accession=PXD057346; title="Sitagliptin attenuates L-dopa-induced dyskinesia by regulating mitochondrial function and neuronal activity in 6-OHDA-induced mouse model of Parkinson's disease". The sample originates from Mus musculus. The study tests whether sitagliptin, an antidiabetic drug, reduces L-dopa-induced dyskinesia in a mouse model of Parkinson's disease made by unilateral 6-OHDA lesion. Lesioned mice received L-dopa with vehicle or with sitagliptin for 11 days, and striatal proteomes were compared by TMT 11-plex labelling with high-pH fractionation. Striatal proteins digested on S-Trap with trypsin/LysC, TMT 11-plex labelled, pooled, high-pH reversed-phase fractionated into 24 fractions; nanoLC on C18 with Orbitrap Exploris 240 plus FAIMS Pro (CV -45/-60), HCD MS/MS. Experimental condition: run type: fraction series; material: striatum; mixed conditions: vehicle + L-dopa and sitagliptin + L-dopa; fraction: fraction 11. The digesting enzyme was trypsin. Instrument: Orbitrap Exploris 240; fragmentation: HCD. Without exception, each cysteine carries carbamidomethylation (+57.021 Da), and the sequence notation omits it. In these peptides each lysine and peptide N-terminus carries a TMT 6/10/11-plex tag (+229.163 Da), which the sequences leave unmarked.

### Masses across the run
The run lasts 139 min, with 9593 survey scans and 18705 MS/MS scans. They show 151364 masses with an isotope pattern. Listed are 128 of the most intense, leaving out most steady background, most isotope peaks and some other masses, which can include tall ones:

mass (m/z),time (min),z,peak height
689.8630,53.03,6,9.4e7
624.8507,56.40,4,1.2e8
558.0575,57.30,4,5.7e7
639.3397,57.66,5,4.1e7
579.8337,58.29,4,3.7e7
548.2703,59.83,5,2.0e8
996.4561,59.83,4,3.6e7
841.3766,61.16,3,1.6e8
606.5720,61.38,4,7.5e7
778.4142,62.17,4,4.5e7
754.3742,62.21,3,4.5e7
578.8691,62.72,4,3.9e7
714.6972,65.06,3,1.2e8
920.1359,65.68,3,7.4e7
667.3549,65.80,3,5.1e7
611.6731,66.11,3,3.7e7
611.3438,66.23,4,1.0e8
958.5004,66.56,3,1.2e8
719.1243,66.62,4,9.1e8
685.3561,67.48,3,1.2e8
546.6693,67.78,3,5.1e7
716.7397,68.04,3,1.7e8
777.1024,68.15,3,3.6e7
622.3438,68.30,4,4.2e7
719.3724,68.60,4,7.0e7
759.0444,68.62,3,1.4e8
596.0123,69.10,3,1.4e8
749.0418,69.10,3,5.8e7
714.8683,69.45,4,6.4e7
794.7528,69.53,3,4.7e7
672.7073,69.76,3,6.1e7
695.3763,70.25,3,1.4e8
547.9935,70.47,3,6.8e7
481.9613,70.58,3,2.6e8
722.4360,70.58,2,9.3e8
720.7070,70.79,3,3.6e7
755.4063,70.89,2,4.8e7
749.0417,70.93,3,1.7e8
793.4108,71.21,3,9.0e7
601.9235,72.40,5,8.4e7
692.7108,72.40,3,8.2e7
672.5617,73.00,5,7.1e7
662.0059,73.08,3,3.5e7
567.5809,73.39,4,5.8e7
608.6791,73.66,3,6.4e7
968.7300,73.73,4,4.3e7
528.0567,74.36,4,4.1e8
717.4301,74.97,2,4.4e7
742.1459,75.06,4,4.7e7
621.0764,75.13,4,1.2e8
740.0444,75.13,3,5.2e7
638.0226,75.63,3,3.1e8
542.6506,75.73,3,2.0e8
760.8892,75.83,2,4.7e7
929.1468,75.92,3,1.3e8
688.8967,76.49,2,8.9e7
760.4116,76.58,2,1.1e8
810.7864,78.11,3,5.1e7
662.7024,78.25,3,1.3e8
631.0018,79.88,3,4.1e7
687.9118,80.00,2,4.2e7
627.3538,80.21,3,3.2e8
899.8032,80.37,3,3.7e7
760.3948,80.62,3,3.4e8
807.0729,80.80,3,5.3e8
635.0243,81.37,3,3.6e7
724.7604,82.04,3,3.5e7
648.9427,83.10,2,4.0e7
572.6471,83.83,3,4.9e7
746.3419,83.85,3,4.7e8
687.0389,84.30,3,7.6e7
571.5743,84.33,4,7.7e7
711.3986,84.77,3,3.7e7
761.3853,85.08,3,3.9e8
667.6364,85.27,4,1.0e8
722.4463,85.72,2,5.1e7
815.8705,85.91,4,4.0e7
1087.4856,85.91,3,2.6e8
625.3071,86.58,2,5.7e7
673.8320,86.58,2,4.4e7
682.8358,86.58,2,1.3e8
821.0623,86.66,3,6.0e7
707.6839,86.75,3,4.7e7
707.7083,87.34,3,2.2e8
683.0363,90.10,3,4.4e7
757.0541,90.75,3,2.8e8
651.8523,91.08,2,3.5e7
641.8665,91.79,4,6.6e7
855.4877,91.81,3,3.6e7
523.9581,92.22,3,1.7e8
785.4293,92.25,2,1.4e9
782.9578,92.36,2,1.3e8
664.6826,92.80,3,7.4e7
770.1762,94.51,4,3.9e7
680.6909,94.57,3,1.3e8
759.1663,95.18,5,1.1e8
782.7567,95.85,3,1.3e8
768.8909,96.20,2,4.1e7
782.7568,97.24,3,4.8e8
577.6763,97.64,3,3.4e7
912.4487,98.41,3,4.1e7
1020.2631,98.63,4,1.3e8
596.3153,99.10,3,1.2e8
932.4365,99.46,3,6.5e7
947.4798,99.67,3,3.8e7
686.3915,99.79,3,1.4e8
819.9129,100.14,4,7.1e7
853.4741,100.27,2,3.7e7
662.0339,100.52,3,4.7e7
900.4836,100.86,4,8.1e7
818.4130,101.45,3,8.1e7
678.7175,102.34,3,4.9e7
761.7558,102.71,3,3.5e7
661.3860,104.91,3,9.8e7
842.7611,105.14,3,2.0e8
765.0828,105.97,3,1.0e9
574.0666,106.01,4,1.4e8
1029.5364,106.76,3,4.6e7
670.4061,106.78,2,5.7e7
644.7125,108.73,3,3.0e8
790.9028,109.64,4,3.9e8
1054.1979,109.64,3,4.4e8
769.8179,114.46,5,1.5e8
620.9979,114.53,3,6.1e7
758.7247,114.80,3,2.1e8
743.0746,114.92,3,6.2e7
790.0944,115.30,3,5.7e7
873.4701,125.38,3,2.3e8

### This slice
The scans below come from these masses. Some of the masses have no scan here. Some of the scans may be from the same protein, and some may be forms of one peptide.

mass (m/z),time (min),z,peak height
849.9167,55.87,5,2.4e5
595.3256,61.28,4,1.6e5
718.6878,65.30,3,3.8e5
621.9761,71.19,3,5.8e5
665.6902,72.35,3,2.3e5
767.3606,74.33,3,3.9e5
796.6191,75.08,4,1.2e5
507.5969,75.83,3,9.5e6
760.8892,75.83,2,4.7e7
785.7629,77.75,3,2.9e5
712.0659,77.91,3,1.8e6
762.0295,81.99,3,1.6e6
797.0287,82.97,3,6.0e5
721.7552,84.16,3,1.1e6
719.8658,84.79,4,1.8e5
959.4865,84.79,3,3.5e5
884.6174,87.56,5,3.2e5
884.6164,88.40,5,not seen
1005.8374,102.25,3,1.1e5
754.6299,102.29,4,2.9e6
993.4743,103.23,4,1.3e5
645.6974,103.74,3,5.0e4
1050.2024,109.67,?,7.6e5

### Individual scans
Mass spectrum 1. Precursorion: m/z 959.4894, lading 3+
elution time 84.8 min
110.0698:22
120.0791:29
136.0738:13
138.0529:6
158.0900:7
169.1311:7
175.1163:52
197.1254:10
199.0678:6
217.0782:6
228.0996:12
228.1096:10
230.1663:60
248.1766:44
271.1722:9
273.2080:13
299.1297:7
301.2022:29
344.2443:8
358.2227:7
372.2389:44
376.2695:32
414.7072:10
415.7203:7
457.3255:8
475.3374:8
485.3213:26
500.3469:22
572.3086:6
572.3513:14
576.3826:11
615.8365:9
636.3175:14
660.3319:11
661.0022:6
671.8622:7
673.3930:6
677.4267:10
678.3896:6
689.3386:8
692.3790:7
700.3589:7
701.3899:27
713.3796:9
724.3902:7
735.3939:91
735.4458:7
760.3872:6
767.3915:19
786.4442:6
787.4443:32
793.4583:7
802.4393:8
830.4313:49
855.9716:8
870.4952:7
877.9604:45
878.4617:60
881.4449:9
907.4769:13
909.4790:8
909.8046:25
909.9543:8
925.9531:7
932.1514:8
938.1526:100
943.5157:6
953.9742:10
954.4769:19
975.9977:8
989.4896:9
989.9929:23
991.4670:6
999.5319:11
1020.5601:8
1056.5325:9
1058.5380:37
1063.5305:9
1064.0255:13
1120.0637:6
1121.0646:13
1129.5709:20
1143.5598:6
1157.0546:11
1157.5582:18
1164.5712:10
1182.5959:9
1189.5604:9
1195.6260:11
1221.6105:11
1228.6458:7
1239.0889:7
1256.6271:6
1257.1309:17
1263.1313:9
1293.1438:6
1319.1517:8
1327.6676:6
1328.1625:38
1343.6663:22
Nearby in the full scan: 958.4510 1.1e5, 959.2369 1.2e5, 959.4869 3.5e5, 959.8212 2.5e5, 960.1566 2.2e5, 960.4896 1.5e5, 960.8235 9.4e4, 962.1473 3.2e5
Peak labels: precursor-CH4SO+++ (938.1526); y14-CH4SO++ (735.3939); y17-CH4SO++ isotope (878.4617); intact tag (230.1663); y1 (175.1163); b6 (830.4313); y17-CH4SO++ (877.9604); b2 (372.2389); b8 (1058.5380); b1 (301.2022); b5 (701.3899); b3 (485.3213); y4 (500.3469); b11 (1343.6663); b9 (1129.5709); y14++ (767.3915); b4 (572.3513); a1 (273.2080); y9-CH4SO (999.5319); y2-NH3 (271.1722); y9 (1063.5305); a6 (802.4393); y17++ (909.9543); a3 (457.3255); a2 (344.2443); y1-NH3 (158.0900); b10 (1228.6458); y8-CH4SO (870.4952); b7 (943.5157); a5 (673.3930)
Best match: AALSEELDAVDTGVGREM[Oxidation]ASEVLLR
Confidence: secure, 99%
From: DNA fragmentation factor subunit alpha (Dffa, O54786)

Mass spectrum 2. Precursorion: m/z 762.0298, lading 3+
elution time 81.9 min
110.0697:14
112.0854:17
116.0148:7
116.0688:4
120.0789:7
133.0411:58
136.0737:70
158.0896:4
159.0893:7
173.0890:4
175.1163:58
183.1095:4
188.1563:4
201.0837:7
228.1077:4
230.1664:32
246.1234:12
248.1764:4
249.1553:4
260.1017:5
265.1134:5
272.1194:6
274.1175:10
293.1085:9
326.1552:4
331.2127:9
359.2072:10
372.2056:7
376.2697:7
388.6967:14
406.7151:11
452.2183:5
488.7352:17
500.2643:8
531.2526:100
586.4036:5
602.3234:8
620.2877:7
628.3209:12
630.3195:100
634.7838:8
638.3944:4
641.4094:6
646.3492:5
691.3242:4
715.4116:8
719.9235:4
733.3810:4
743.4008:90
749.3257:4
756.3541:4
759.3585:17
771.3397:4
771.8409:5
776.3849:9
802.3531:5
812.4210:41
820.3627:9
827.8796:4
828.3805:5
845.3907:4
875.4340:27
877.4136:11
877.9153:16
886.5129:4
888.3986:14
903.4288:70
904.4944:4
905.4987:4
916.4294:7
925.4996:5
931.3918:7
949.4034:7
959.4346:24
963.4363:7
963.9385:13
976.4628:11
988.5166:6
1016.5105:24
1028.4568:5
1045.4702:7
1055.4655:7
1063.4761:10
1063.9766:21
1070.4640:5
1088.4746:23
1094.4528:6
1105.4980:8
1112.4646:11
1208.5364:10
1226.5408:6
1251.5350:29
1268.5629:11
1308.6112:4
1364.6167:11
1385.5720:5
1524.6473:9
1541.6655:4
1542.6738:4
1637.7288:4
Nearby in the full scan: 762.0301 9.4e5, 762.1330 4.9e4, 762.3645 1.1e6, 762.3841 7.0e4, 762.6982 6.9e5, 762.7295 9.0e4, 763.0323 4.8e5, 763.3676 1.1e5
Peak labels: b3 (531.2526); b4 (630.3195); b5 (743.4008); b6 (903.4288); Imm-Y (136.0737); y1 (175.1163); Imm-C(cam) (133.0411); intact tag (230.1664); y9-NH3 (1251.5350); a6 (875.4340); y7-NH3 (959.4346); b7 (1016.5105); y8-NH3 (1088.4746); y7++ (488.7352); y5-NH3 (759.3585); Imm-R-NH3 (112.0854); y13++ isotope (877.9153); y5++ (388.6967); y6-NH3 (888.3986); y15++ isotope (963.9385); y4-NH3 (628.3209); int. LC-CO (246.1234); y9 (1268.5629); y10-NH3 (1364.6167); y13++ (877.4136); y7 (976.4628); b1 (359.2072); int. LC (274.1175); int. YE (293.1085); a1 (331.2127); y11-NH3 (1524.6473); y5 (776.3849); y9++ (634.7838); y3-NH3 (500.2643); a5 (715.4116); y8 (1105.4980); a4 (602.3234); Imm-W (159.0893); int. EA (201.0837); y15++ (963.4363); a7 (988.5166); int. GDV (272.1194); int. MQ (260.1017); y11++ isotope (771.8409); int. YE-CO (265.1134); y12++ isotope (828.3805); b9 (1308.6112); y1-NH3 (158.0896); y10++ (691.3242); int. EA-CO (173.0890); y12-NH3 (1637.7288); precursor-NH3+++ (756.3541); y11 isotope (1542.6738); y12++ (827.8796); y11++ (771.3397); y11 (1541.6655)
Best match: EGDVLCIYEAEMQWRR
Confidence: secure, 99%
From: NADH dehydrogenase [ubiquinone] 1 beta subcomplex subunit 10 (Ndufb10, Q9DCS9)

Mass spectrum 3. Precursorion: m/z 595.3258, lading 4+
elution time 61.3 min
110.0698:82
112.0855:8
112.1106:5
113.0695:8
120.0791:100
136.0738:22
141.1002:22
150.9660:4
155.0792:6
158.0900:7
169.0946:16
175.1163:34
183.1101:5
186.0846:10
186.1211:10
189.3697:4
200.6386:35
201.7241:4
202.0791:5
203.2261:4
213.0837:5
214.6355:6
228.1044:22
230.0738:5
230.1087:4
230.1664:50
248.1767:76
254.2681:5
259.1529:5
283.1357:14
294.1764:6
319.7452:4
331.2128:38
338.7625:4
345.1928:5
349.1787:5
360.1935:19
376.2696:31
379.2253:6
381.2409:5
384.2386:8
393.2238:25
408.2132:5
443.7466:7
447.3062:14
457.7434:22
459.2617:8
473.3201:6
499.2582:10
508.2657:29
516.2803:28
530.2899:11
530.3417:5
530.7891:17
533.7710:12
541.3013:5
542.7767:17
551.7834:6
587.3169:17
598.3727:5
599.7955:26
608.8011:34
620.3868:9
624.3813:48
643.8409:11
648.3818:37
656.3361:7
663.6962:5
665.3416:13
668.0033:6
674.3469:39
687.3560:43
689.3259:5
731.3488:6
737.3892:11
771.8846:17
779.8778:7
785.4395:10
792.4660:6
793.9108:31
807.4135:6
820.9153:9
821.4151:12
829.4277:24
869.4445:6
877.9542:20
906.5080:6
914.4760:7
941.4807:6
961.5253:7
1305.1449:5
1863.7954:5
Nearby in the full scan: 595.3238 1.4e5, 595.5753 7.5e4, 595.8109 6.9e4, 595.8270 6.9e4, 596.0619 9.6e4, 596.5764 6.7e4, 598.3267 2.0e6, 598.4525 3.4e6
Peak labels: Imm-F (120.0791); Imm-H (110.0698); intact tag (230.1664); b4 (624.3813); y12++ (687.3560); b1 (331.2128); y1 (175.1163); y14++ (793.9108); y15++ (829.4277); y16++ (877.9542); int. PAN (283.1357); y15-NH3++ isotope (821.4151); y11++ (643.8409); y15-NH3++ (820.9153); Imm-R-NH3 (112.0855); y1-NH3 (158.0900); b6 (792.4660); y7-NH3 (941.4807); int. PPV (294.1764); b7 (906.5080); y16-NH3++ (869.4445); y5 (689.3259); int. GAT (230.1087)
Best match: TPPVPANVSGATVLREFHTR
Confidence: probable, 90%
From: Muscular LMNA-interacting protein (Mlip, Q5FW52)

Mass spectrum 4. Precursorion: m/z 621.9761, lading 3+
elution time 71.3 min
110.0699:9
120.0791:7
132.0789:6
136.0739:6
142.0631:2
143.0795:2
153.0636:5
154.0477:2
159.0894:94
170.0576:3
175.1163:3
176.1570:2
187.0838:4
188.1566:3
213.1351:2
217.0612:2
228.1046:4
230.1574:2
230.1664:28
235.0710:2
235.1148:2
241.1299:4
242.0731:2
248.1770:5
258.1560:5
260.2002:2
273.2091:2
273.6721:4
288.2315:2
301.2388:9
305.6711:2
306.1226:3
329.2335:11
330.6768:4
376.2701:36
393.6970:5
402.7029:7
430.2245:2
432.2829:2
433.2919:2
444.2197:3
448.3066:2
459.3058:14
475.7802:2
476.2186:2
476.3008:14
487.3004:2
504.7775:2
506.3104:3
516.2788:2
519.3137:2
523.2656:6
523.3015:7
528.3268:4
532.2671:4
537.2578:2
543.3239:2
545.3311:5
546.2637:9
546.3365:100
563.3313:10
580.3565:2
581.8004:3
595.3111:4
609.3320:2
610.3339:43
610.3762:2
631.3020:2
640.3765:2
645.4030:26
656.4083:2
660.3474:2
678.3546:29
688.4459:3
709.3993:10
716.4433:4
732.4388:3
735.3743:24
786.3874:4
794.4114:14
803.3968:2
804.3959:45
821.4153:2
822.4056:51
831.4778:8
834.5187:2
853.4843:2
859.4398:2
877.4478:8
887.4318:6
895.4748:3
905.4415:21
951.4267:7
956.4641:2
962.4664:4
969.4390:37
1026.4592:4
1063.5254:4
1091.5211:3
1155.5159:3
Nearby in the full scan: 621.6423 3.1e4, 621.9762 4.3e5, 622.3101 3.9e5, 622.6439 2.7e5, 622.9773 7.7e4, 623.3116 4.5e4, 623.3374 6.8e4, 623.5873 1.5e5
Peak labels: y3-CH4SO (546.3365); Imm-W (159.0894); b6 (822.4056); b6-H2O (804.3959); y3 (610.3339); b7 (969.4390); y1 (376.2701); b4 (678.3546); intact tag (230.1664); y4-CH4SO (645.4030); b5 (735.3743); b7-CH4SO (905.4415); a6 (794.4114); y2-CH4SO (459.3058); b2 (476.3008); b1 (329.2335); b3 (563.3313); y4 (709.3993); a1 (301.2388); y5-CH4SO (831.4778); b7-H2O (951.4267); Imm-F (120.0791); y2 (523.3015); y3-CH4SO++ (273.6721); b8 (1155.5159); b8-CH4SO (1091.5211); y5 (895.4748); y3++ (305.6711); a2 (448.3066); int. SM[Oxidation]-H2O (217.0612); int. SM[Oxidation] (235.0710); b4-H2O (660.3474)
Best match: VFSDGSM[Oxidation]WVSM[Oxidation]K
Confidence: secure, 99%
From: Sacsin (Sacs, Q9JLC8)

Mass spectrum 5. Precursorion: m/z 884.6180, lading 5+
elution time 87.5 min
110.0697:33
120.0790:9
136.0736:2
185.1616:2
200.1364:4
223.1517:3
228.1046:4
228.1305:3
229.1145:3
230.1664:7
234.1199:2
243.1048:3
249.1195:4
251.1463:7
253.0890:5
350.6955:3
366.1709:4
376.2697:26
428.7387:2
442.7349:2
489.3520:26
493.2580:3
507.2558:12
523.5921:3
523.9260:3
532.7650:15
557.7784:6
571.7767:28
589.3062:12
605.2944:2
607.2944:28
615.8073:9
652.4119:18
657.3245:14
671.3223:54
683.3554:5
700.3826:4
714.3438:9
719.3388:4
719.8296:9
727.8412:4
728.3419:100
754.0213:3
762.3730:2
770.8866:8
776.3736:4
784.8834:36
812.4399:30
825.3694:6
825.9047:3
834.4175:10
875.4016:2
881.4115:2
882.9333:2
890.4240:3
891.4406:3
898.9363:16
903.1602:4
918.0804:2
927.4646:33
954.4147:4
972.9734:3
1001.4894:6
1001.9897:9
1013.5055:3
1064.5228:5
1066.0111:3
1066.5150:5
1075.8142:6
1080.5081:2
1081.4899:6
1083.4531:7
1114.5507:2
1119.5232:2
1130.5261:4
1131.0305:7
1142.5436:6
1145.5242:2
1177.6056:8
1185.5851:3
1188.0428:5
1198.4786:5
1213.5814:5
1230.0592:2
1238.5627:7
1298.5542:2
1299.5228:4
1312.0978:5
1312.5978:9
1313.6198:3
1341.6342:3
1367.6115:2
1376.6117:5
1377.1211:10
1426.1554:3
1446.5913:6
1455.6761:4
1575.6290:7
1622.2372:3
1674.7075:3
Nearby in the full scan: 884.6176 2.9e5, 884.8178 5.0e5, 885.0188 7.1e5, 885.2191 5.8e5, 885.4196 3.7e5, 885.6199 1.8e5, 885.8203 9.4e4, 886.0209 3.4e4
Peak labels: b11++ (728.3419); b10++ (671.3223); b12++ (784.8834); y5 (927.4646); Imm-H (110.0697); y4 (812.4399); b8++ (571.7767); b9++ (607.2944); y1 (376.2697); y2 (489.3520); y3 (652.4119); b14++ (898.9363); y6++ (532.7650); y7++ (589.3062); b7++ (507.2558); b13++ (834.4175); y20++ isotope (1377.1211); Imm-F (120.0790); y14++ isotope (1001.9897); b11-NH3++ (719.8296); y19++ isotope (1312.5978); y7 (1177.6056); intact tag (230.1664); y18++ (1238.5627); int. LH (251.1463); y16++ isotope (1131.0305); b26+++ (1081.4899); y14++ (1001.4894); b8 (1142.5436); y6 (1064.5228); y20++ (1376.6117); b9 (1213.5814); int. HD (253.0890); b4-NH3 (683.3554); y17++ (1188.0428); y15++ isotope (1066.5150); y19++ (1312.0978); b11-H2O++ (719.3388); b11 (1455.6761); b4 (700.3826); b12-NH3++ (776.3736); int. DLH (366.1709); y16++ (1130.5261); int. NL-CO (200.1364); int. FT (249.1195); b7 (1013.5055); y10+++ isotope (523.9260); b4++ (350.6955); int. VE (229.1145); b13-NH3++ (825.9047); y15++ (1066.0111); b10 (1341.6342); int. NL (228.1305); b23++ (1426.1554); a9 (1185.5851); int. LH-CO (223.1517); int. QN (243.1048); y13++ (972.9734); b14-NH3++ (890.4240); y16+++ (754.0213); y10+++ (523.5921); b17++ (1080.5081); a8 (1114.5507); y20+++ (918.0804); y12-NH3++ (882.9333); y20-H2O++ (1367.6115); y18-NH3++ (1230.0592); b6++ (442.7349); Imm-Y (136.0736)
Best match: ARENPSEEAQNLVEFTDEEGYGRYLDLHDCYLK
Confidence: secure, 99%
From: Splicing factor 3A subunit 3 (Sf3a3, Q9D554)

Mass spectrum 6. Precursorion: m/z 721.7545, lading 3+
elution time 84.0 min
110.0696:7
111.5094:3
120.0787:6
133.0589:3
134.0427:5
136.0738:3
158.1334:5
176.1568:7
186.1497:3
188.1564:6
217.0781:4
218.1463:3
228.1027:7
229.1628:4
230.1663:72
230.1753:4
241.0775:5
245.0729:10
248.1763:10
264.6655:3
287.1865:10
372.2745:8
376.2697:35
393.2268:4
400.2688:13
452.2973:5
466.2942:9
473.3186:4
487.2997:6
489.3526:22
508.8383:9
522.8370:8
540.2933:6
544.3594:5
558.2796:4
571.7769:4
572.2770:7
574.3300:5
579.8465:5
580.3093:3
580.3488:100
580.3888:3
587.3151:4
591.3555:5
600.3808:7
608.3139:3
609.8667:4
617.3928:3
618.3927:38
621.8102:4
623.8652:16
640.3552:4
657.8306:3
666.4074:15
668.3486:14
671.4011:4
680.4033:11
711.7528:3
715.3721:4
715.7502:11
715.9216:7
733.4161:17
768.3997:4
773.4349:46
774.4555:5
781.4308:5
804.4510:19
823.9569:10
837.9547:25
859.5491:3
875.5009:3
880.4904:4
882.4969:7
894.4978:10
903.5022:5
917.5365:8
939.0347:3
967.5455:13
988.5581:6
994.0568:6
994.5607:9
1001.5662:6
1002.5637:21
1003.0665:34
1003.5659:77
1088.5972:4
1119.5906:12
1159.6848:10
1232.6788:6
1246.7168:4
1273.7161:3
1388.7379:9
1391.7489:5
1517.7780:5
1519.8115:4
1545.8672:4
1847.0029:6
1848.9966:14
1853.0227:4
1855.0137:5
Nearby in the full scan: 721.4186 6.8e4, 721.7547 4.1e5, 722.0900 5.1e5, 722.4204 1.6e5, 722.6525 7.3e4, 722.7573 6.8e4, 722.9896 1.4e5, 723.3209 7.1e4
Peak labels: b7++ (580.3488); intact tag (230.1663); b11++ (773.4349); y3 (618.3927); y1 (376.2697); b12++ (837.9547); y2 (489.3526); y5 (804.4510); y4 (733.4161); b8++ (623.8652); b2 (400.2688); y8 (1119.5906); b9++ (680.4033); precursor-H2O+++ (715.7502); b1 (287.1865); b7 (1159.6848); b13++ (894.4978); int. DE (245.0729); b5++ (466.2942); b6++ (522.8370); a2 (372.2745); y6 (917.5365); y3-H2O (600.3808); b10++ (715.9216); y12++ (882.4969); y9 (1232.6788); b3 (487.2997); b4 (574.3300); int. DE-CO (217.0781); b8 (1246.7168); b9-H2O++ (671.4011); b11 (1545.8672); y13++ (939.0347)
Best match: GISSKLDSLADELK
Confidence: secure, 99%
From: Sacsin (Sacs, Q9JLC8)

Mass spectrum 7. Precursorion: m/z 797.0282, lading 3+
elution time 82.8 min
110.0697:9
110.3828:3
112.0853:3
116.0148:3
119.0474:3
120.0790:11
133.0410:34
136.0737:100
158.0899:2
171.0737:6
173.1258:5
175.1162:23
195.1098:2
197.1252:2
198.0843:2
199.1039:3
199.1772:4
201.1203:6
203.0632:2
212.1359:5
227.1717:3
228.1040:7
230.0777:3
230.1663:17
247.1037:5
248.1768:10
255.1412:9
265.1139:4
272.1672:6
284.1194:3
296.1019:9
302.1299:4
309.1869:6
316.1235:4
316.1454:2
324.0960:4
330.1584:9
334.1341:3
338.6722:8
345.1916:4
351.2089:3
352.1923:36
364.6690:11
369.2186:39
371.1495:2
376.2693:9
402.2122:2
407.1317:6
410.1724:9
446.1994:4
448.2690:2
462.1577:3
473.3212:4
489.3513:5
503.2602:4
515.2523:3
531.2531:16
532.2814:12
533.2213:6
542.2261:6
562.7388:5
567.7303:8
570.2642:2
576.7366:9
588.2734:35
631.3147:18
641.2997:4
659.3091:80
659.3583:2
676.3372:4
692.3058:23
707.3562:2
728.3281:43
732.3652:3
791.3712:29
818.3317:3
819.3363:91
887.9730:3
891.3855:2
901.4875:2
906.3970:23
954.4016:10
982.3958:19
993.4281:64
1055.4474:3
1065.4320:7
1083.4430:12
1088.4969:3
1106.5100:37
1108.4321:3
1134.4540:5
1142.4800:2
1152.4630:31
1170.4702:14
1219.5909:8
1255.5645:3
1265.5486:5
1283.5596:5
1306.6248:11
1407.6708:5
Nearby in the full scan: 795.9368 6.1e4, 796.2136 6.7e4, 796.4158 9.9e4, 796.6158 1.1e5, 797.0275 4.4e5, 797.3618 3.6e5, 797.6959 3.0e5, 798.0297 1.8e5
Peak labels: Imm-Y (136.0737); b6 (819.3363); b5 (659.3091); y8 (993.4281); y3 (369.2186); y9 (1106.5100); y3-NH3 (352.1923); b4 (588.2734); Imm-C(cam) (133.0410); b9-H2O (1152.4630); y6 (791.3712); y5 (692.3058); y7 (906.3970); y1 (175.1162); b7 (982.3958); a5 (631.3147); intact tag (230.1663); b3 (531.2531); b9 (1170.4702); b8 (1083.4430); y4 (532.2814); y11 (1306.6248); a7 (954.4016); y2-NH3 (255.1412); int. CY-CO (296.1019); y10 (1219.5909); b8-H2O (1065.4320); int. SL (201.1203); y2 (272.1672); int. SL-CO (173.1258); int. YT-H2O (247.1037); b10 (1283.5596); y12 (1407.6708); b10-H2O (1265.5486); b5-H2O (641.2997); b1 (345.1916); int. LI-CO (199.1772); int. YT (265.1139); a3 (503.2602); int. SDV (302.1299); int. CY (324.0960); int. SDV-H2O (284.1194); Imm-R-NH3 (112.0853); int. LI (227.1717); int. SDVC (462.1577); a10 (1255.5645); y4-NH3 (515.2523); y3-H2O (351.2089); a8 (1055.4474); y9-H2O (1088.4969); b2 (402.2122); a9 (1142.4800); int. SD (203.0632); int. ISD (316.1454); int. PP (195.1098); b4-H2O (570.2642); y1-NH3 (158.0899)
Best match: DGEGACYTSLISDVCYPPR
Confidence: secure, 99%
From: Reticulon-1 (Rtn1, Q8K0T0)

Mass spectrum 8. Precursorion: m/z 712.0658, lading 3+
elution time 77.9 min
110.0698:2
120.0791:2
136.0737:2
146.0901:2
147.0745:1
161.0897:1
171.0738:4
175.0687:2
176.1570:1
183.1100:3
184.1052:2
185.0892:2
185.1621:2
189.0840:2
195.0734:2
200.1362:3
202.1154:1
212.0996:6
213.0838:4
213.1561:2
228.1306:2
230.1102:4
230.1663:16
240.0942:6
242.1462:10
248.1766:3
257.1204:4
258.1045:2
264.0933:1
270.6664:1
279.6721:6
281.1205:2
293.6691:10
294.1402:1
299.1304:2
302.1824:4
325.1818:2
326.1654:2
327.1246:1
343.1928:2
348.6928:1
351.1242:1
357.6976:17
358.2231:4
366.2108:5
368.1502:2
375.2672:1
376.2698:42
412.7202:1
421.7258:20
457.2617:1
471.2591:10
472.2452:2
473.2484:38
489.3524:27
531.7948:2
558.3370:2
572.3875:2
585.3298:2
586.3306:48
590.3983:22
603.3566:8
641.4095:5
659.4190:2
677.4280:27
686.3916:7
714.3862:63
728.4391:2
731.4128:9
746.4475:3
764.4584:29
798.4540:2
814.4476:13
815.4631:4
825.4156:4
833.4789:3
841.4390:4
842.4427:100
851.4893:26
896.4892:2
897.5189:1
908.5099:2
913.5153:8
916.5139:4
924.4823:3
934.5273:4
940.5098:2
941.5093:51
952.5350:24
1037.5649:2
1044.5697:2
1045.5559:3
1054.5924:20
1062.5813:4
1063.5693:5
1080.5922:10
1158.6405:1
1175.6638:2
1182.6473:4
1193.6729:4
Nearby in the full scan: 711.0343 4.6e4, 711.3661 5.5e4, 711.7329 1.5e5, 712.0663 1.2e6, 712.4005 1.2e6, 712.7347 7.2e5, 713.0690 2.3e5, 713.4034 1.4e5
Peak labels: b5 (842.4427); b4 (714.3862); b6 (941.5093); b3 (586.3306); y1 (376.2698); b2 (473.2484); y5 (764.4584); y2 (489.3524); y4 (677.4280); y6 (851.4893); y7 (952.5350); y3 (590.3983); b7 (1054.5924); intact tag (230.1663); a5 (814.4476); int. LQ (242.1462); y8 (1080.5922); a6 (913.5153); a4 (686.3916); int. QT-H2O (212.0996); y8-NH3 (1063.5693); y9 (1193.6729); b1 (358.2231); int. QT (230.1102); int. TS-H2O (171.0738); b5-NH3 (825.4156); int. QQ (257.1204); b8 (1182.6473); y8-H2O (1062.5813); y7-H2O (934.5273); b6-NH3 (924.4823); y6-H2O (833.4789); y5-H2O (746.4475); int. QV-CO (200.1362); int. VL-CO (185.1621); int. LQT-H2O (325.1818); int. TS (189.0840); y4-H2O (659.4190); int. LQT (343.1928); int. VL (213.1561); int. QV (228.1306); y8-H2O++ (531.7948); a3 (558.3370); y3-H2O (572.3875); y9-H2O (1175.6638); int. SS (175.0687); b7-NH3 (1037.5649); int. SS-CO (147.0745); int. TS-CO (161.0897); int. QT-CO (202.1154)
Best match: QDLQQVLQTSSSTLK
Confidence: secure, 99%
From: Glypican-5 (Gpc5, Q8CAL5)

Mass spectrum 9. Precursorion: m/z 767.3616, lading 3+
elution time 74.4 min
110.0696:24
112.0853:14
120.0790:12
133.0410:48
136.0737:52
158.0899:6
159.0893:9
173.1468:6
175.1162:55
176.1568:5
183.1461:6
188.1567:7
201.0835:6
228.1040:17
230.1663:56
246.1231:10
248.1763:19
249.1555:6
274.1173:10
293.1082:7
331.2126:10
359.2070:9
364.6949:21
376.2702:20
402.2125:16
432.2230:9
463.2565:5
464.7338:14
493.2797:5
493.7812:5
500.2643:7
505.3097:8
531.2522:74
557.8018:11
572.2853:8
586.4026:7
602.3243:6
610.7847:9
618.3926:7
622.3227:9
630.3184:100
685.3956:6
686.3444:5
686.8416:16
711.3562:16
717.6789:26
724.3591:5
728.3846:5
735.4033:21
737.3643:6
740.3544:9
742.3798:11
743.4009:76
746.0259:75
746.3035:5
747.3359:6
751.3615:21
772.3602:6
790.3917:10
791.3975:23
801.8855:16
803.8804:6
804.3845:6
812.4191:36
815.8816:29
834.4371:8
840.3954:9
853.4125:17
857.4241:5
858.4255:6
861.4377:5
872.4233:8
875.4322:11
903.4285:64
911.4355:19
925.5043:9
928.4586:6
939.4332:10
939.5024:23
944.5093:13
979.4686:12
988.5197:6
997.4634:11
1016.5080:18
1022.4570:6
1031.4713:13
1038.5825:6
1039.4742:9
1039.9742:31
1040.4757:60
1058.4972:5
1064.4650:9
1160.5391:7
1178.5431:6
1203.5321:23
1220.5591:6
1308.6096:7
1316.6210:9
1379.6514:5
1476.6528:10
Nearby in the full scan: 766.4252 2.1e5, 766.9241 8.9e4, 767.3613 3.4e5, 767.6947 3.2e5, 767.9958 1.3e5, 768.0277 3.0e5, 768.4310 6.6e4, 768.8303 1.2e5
Against scan 2, the neutral mass is about 16.00 Da heavier. The peaks in common include scan 2's b1, b3, b4, b5, b6, b7, b9 and y1.
Peak labels: b4 (630.3184); b5 (743.4009); precursor-CH4SO+++ (746.0259); b3 (531.2522); b6 (903.4285); intact tag (230.1663); y1 (175.1162); Imm-Y (136.0737); Imm-C(cam) (133.0410); b7 (1016.5080); Imm-R-NH3 (112.0853); a6 (875.4322); a1 (331.2126); Imm-W (159.0893); b1 (359.2070); b9 (1308.6096); y3-NH3 (500.2643); y7-CH4SO (928.4586); a7 (988.5197); a4 (602.3243); y1-NH3 (158.0899); y9-CH4SO (1220.5591); y5-CH4SO (728.3846); b10 (1379.6514); y6-CH4SO (857.4241)
Best match: EGDVLCIYEAEM[Oxidation]QWRR
Confidence: secure, 99%
From: NADH dehydrogenase [ubiquinone] 1 beta subcomplex subunit 10 (Ndufb10, Q9DCS9)

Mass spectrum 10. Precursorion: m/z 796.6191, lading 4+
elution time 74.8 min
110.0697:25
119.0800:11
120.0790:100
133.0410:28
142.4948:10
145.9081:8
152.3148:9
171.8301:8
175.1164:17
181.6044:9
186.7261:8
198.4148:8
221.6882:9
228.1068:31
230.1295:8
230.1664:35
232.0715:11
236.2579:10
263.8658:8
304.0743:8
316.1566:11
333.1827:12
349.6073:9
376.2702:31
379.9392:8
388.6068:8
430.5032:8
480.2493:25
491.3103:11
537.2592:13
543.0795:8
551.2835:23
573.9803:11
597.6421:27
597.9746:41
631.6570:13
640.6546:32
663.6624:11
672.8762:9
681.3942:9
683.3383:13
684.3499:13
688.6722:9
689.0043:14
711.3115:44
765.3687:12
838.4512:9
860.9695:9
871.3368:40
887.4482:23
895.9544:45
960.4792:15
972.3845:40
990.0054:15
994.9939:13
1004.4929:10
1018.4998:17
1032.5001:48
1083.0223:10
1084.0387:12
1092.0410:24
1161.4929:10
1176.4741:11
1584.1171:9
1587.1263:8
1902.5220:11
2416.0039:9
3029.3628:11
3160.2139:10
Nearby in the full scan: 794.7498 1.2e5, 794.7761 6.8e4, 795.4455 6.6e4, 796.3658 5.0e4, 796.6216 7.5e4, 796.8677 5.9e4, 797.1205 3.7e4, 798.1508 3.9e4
Peak labels: Imm-F (120.0790); b16++ (1032.5001); b13++ (895.9544); y6 (711.3115); b13+++ isotope (597.9746); y8 (972.3845); y7 (871.3368); intact tag (230.1664); b14+++ (640.6546); Imm-C(cam) (133.0410); b13+++ (597.6421); y4 (480.2493); b13-NH3++ (887.4482); y5 (551.2835); y1 (175.1164); b14++ (960.4792); b16+++ isotope (689.0043); b15-H2O++ (994.9939); y3 (333.1827); y10 (1176.4741); y3-NH3 (316.1566); b9-NH3++ (672.8762); b16+++ (688.6722); b9++ (681.3942); b12++ (838.4512)
Best match: FRPISVFREANEDESGFTCCAFSAR with an M+1 precursor
Confidence: secure, 99%
From: DDB1- and CUL4-associated factor 1 (Dcaf1, Q80TR8)

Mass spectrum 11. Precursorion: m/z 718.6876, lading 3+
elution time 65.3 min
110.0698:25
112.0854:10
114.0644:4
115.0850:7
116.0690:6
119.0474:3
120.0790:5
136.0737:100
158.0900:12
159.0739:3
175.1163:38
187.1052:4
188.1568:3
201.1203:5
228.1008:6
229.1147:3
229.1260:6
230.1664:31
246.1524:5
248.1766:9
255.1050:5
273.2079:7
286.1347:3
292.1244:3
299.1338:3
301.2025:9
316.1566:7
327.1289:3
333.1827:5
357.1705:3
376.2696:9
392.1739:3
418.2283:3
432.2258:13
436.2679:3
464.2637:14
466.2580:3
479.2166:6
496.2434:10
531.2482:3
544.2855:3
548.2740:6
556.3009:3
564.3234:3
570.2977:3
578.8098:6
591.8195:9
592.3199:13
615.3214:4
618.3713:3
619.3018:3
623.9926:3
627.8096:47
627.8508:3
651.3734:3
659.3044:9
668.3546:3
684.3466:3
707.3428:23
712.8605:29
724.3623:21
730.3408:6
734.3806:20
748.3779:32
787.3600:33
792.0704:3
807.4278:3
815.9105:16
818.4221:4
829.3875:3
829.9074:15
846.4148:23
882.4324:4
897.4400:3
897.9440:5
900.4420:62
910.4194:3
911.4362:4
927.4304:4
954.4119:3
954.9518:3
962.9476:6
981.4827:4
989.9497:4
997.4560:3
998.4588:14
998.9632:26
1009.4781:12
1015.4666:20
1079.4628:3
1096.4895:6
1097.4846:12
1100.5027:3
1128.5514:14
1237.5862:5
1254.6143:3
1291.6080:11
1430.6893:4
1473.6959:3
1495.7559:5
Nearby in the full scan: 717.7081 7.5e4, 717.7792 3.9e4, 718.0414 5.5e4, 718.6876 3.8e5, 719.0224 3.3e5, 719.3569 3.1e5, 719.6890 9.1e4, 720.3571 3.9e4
Peak labels: Imm-Y (136.0737); y8 (900.4420); b8++ (627.8096); y1 (175.1163); y7 (787.3600); b11++ (748.3779); intact tag (230.1664); b10++ (712.8605); b4 (707.3428); b5-NH3 (846.4148); y12++ (724.3623); y9 (1015.4666); b12++ (829.9074); y10 (1128.5514); b2 (464.2637); b3 (592.3199); b5++ (432.2258); y1-NH3 (158.0900); b6-NH3 (1009.4781); y11 (1291.6080); Imm-R-NH3 (112.0854); y4 (496.2434); y5 (659.3044); b1 (301.2025); y3-NH3 (316.1566); a1 (273.2079); y6 (730.3408); y2-NH3 (229.1260); y4-NH3 (479.2166); int. DRYL (548.2740); y2 (246.1524); int. LD-CO (201.1203); y3 (333.1827); b8-NH3 (1237.5862); b11 (1495.7559); y8-H2O (882.4324); y15++ (927.4304); b13++ (911.4362); y12-NH3 (1430.6893); b8 (1254.6143); b9++ (684.3466); int. DLGA (357.1705); b14++ (954.9518); int. YY-CO (299.1338); b7++ (570.2977); int. YQ (292.1244); int. SA (159.0739); int. DLG (286.1347); a2 (436.2679); y9-H2O (997.4560); int. LD (229.1147); a3 (564.3234); b8-NH3++ (619.3018); int. YLD (392.1739); int. YY (327.1289)
Best match: AYQDRYLDLGAYYSAR
Confidence: secure, 99%
From: NADH dehydrogenase [ubiquinone] 1 beta subcomplex subunit 10 (Ndufb10, Q9DCS9)

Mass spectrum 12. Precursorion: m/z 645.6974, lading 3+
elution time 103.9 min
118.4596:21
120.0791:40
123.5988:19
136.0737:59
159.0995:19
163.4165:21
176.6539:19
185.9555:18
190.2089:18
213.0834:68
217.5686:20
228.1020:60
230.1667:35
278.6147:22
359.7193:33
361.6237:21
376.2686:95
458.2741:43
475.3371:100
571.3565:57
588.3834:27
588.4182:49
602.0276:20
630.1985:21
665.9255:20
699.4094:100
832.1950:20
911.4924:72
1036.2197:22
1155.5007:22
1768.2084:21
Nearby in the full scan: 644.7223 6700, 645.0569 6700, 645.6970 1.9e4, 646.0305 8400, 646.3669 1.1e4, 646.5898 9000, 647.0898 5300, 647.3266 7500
Peak labels: b4 (699.4094); y2 (475.3371); y1 (376.2686); b6 (911.4924); int. PD (213.0834); Imm-Y (136.0737); b3 (571.3565); y3 (588.4182); b2 (458.2741); intact tag (230.1667)
Best match: LDLQPDLYCLVK
Confidence: secure, 99%
From: Sacsin (Sacs, Q9JLC8)

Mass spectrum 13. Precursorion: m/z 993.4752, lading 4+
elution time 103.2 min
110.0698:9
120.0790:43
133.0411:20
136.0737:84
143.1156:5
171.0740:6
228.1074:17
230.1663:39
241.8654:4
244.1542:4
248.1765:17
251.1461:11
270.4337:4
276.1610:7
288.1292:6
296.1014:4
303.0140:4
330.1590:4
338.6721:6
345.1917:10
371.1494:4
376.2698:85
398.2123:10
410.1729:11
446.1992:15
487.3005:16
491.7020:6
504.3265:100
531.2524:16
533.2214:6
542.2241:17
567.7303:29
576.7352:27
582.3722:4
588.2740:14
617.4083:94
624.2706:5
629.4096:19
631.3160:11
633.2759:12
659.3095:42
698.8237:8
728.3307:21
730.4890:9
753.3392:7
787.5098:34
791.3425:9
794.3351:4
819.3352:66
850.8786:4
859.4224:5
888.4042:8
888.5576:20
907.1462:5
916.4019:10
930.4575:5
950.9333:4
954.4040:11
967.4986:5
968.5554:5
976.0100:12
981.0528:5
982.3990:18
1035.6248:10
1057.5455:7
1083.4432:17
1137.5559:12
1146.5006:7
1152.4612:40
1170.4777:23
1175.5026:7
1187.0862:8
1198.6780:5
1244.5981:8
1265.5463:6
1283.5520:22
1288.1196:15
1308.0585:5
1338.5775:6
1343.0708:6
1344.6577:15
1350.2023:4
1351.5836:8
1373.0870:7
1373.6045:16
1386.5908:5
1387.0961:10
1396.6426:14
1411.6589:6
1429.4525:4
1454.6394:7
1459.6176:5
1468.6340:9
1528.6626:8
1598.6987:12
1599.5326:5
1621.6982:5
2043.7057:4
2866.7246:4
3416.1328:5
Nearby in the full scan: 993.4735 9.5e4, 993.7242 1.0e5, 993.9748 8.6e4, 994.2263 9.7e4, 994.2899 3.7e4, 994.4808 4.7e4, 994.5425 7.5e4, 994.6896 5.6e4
Relative to scan 7, the neutral mass is about 1581.81 Da heavier. Shared peaks include scan 7's b3, b4, b5, b6, b7, b8, b9 and b10.
Peak labels: y2 (504.3265); y3 (617.4083); y1 (376.2698); Imm-Y (136.0737); b6 (819.3352); Imm-F (120.0790); b5 (659.3095); b9-H2O (1152.4612); intact tag (230.1663); y5 (787.5098); b9 (1170.4777); b10 (1283.5520); Imm-C(cam) (133.0411); y6 (888.5576); b7 (982.3990); b8 (1083.4432); y2-NH3 (487.3005); b3 (531.2524); y21++ (1344.6577); y20++ (1288.1196); b4 (588.2740); b11 (1396.6426); b13 (1598.6987); y15++ (976.0100); y17++ (1137.5559); a7 (954.4040); a5 (631.3160); b1 (345.1917); b23++ (1387.0961); y7 (1035.6248); y4 (730.4890); b24++ (1468.6340); a6 (791.3425); y19++ (1244.5981); y18++ (1187.0862); b22++ (1351.5836); y16++ (1057.5455); b10-H2O (1265.5463); b22-NH3++ (1343.0708); b21++ (1308.0585); y8 (1198.6780); b24-H2O++ (1459.6176); y15-NH3++ (967.4986); y2-NH3++ (244.1542)
Best match: DGEGACYTSLISDVCYPPREDSAYFTGILQK
Confidence: secure, 99%
From: Reticulon-1 (Rtn1, Q8K0T0)

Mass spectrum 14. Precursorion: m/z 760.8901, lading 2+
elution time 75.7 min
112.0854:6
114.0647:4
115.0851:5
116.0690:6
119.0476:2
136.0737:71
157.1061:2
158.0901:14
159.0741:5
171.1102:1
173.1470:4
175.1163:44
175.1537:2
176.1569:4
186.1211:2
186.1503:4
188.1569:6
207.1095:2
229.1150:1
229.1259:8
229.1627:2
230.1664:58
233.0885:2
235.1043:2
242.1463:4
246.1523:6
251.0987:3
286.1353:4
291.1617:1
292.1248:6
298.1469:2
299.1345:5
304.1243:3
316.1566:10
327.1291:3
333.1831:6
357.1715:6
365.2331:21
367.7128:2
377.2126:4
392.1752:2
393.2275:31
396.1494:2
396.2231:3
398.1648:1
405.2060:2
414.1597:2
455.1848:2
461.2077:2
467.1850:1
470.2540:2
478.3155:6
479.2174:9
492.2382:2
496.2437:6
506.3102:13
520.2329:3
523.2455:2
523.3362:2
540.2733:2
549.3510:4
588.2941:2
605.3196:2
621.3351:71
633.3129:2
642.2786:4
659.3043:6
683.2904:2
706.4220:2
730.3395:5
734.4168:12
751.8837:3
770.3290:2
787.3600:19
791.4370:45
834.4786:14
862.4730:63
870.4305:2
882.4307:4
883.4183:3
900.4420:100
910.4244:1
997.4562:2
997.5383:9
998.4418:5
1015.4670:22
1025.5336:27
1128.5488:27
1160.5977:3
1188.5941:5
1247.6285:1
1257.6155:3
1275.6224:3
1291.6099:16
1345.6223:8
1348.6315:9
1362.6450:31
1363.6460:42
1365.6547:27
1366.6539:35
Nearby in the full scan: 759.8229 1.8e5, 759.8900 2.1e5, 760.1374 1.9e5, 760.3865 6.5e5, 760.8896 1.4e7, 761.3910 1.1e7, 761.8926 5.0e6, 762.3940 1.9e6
Against scan 11, the neutral mass is about 633.28 Da lighter. Recurring here: scan 11's y3, y4, y5, y6, y7, y8, y9 and y10. Shifted by that mass: scan 11's b8 to 621.3351 (b3 here), b11 to 862.4730 (b6 here).
Peak labels: y8 (900.4420); Imm-Y (136.0737); b3 (621.3351); b6 (862.4730); intact tag (230.1664); b5 (791.4370); y1 (175.1163); b1 (393.2275); b7 (1025.5336); y10 (1128.5488); y9 (1015.4670); a1 (365.2331); y7 (787.3600); a6 (834.4786); y1-NH3 (158.0901); b2 (506.3102); b4 (734.4168); y3-NH3 (316.1566); a7 (997.5383); y4-NH3 (479.2174); y2-NH3 (229.1259); y2 (246.1523); Imm-R-NH3 (112.0854); y4 (496.2437); y3 (333.1831); y5 (659.3043); int. DLGA (357.1715); int. GAY (292.1248); a2 (478.3155); int. YY-CO (299.1345); b8 (1188.5941); int. SA (159.0741); y9-NH3 (998.4418); y6 (730.3395); int. LGA (242.1463); y5-NH3 (642.2786); y8-H2O (882.4307); int. DLG (286.1353); int. YY (327.1291); a8 (1160.5977); precursor-H2O++ (751.8837); y8-NH3 (883.4183); b9 (1275.6224); int. YS (251.0987); b9-H2O (1257.6155); a4 (706.4220); int. AY (235.1043); int. AY-CO (207.1095); int. YS-H2O (233.0885); int. YYS-H2O (396.1494); int. GAYY (455.1848); int. YYS (414.1597); y7-NH3 (770.3290); y1-H2O (157.1061); int. LGAY (405.2060); y9-H2O (997.4562); int. LD (229.1150); int. AYY (398.1648); int. LG (171.1102); a9 (1247.6285)
Best match: YLDLGAYYSAR
Confidence: secure, 99%
From: NADH dehydrogenase [ubiquinone] 1 beta subcomplex subunit 10 (Ndufb10, Q9DCS9)

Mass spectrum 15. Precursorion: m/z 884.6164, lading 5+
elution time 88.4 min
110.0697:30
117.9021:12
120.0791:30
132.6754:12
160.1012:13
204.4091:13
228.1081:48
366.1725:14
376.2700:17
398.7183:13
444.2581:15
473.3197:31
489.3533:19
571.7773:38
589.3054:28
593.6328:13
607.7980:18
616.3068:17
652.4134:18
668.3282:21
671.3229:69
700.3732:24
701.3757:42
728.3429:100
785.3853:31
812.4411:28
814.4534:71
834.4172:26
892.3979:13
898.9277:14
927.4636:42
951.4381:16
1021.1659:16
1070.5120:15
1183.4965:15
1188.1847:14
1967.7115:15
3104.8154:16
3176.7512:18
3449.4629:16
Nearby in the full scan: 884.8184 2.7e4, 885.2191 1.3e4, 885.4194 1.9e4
The same precursor as scan 5. Shared peaks include that scan's b11++, b13++, y1, y2, y3, y4, y5 and y7++.
Peak labels: b11++ (728.3429); b10++ (671.3229); y5 (927.4636); b8++ (571.7773); Imm-H (110.0697); Imm-F (120.0791); y7++ (589.3054); y4 (812.4411); b13++ (834.4172); y2 (489.3533); y3 (652.4134); y1 (376.2700); int. DLH (366.1725)
Best match: ARENPSEEAQNLVEFTDEEGYGRYLDLHDCYLK
Confidence: probable, 90%
From: Splicing factor 3A subunit 3 (Sf3a3, Q9D554)

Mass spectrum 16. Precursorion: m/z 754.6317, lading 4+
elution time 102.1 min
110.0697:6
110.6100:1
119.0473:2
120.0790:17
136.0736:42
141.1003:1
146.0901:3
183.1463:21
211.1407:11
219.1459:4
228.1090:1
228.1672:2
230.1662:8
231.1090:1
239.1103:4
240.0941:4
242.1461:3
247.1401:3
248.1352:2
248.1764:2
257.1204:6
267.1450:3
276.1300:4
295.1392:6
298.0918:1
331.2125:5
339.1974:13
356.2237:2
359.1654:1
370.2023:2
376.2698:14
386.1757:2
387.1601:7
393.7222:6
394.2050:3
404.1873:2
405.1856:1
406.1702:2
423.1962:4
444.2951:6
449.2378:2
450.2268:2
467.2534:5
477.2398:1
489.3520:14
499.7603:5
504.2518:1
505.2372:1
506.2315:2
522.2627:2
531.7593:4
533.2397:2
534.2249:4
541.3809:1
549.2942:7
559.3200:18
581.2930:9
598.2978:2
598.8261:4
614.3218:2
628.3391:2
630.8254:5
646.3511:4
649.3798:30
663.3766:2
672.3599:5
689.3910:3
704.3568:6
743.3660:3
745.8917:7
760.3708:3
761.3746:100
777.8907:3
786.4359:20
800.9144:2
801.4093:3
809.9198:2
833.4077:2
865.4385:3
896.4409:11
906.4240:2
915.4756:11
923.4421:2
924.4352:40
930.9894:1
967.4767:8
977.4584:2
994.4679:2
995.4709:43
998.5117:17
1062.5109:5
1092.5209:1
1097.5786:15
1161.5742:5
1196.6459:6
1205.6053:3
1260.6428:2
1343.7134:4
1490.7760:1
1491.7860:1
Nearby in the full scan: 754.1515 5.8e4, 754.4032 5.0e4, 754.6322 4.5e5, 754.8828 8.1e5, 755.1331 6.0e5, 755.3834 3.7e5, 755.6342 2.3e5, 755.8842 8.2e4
Peak labels: b5 (761.3746); b7 (995.4709); Imm-Y (136.0736); b6 (924.4352); y3 (649.3798); int. PL-CO (183.1463); y4 (786.4359); b3 (559.3200); Imm-F (120.0790); y6-CH4SO (998.5117); y7-CH4SO (1097.5786); y2 (489.3520); y1 (376.2698); int. PLQ (339.1974); a6 (896.4409); int. PL (211.1407); y5 (915.4756); y7++ (581.2930); intact tag (230.1662); a7 (967.4767); y10-CH4SO++ (745.8917); y7-CH4SO++ (549.2942); int. FF (295.1392); y4++ (393.7222); y8-CH4SO (1196.6459); Imm-H (110.0697); y9++ (704.3568); b2 (444.2951); int. QQ (257.1204); y6-CH4SO++ (499.7603); y9-CH4SO++ (672.3599); int. PLQQ (467.2534); y7 (1161.5742); y8++ (630.8254); b1 (331.2125); y6 (1062.5109); y6++ (531.7593); int. QF (276.1300); y8-CH4SO++ (598.8261); int. QFF (423.1962); b4 (646.3511); int. FV-CO (219.1459); y9-CH4SO (1343.7134); y10++ (777.8907); int. FF-CO (267.1450); b5-H2O (743.3660); int. LQ (242.1461); int. FFV (394.2050); b9 (1205.6053); int. FV (247.1401); y11-NH3++ (833.4077); b7-H2O (977.4584); int. PLQQF (614.3218); int. QQF (404.1873); int. QF-CO (248.1352); y8 (1260.6428); y5-H2O++ (449.2378); int. LQQ (370.2023); int. QFFV (522.2627); b4-H2O (628.3391); b6-H2O (906.4240); y10-CH4SO isotope (1491.7860); y10-CH4SO (1490.7760); int. HC (298.0918); b8 (1092.5209)
Best match: TLDSDYAPLQQFFVVM[Oxidation]EHCLK
Confidence: secure, 99%
From: Protein RUFY3 (Rufy3, Q9D394)

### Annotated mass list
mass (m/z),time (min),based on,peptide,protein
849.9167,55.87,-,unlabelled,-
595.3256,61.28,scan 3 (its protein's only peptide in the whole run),TPPVPANVSGATVLREFHTR,Mlip (rests on one peptide)
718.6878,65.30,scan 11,AYQDRYLDLGAYYSAR,Ndufb10
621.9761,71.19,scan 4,VFSDGSM[Oxidation]WVSM[Oxidation]K,Sacs
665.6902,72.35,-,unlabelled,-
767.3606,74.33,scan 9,EGDVLCIYEAEM[Oxidation]QWRR,Ndufb10
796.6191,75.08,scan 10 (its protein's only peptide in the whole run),FRPISVFREANEDESGFTCCAFSAR with an M+1 precursor,Dcaf1 (rests on one peptide)
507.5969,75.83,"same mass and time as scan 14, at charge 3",YLDLGAYYSAR,Ndufb10
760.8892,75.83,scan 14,YLDLGAYYSAR,Ndufb10
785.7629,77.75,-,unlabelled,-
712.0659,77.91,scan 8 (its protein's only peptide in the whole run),QDLQQVLQTSSSTLK,Gpc5 (rests on one peptide)
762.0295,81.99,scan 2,EGDVLCIYEAEMQWRR,Ndufb10
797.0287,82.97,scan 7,DGEGACYTSLISDVCYPPR,Rtn1
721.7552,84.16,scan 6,GISSKLDSLADELK,Sacs
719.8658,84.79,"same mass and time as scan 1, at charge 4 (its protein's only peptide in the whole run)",AALSEELDAVDTGVGREM[Oxidation]ASEVLLR,Dffa (rests on one peptide)
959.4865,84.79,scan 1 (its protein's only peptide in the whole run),AALSEELDAVDTGVGREM[Oxidation]ASEVLLR,Dffa (rests on one peptide)
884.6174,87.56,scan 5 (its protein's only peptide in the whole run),ARENPSEEAQNLVEFTDEEGYGRYLDLHDCYLK,Sf3a3 (rests on one peptide)
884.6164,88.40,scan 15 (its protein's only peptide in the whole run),ARENPSEEAQNLVEFTDEEGYGRYLDLHDCYLK,Sf3a3 (rests on one peptide)
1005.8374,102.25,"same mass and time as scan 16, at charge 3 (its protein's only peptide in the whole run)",TLDSDYAPLQQFFVVM[Oxidation]EHCLK,Rufy3 (rests on one peptide)
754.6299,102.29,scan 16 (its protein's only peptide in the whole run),TLDSDYAPLQQFFVVM[Oxidation]EHCLK,Rufy3 (rests on one peptide)
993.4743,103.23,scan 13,DGEGACYTSLISDVCYPPREDSAYFTGILQK,Rtn1
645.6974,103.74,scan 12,LDLQPDLYCLVK,Sacs
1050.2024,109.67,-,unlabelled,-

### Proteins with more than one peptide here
- Scans 2, 9, 11 and 14: 3 peptides of NADH dehydrogenase [ubiquinone] 1 beta subcomplex subunit 10 (Ndufb10, Q9DCS9). These scans cover residues 79-94 and 138-153 of its 176 residues.
- Scans 4, 6 and 12: 3 peptides of Sacsin (Sacs, Q9JLC8). These scans cover residues 402-415, 1980-1991 and 2970-2981 of its 4582 residues.
- Scans 7 and 13: 2 peptides of Reticulon-1 (Rtn1, Q8K0T0). These scans cover residues 99-129 of its 780 residues.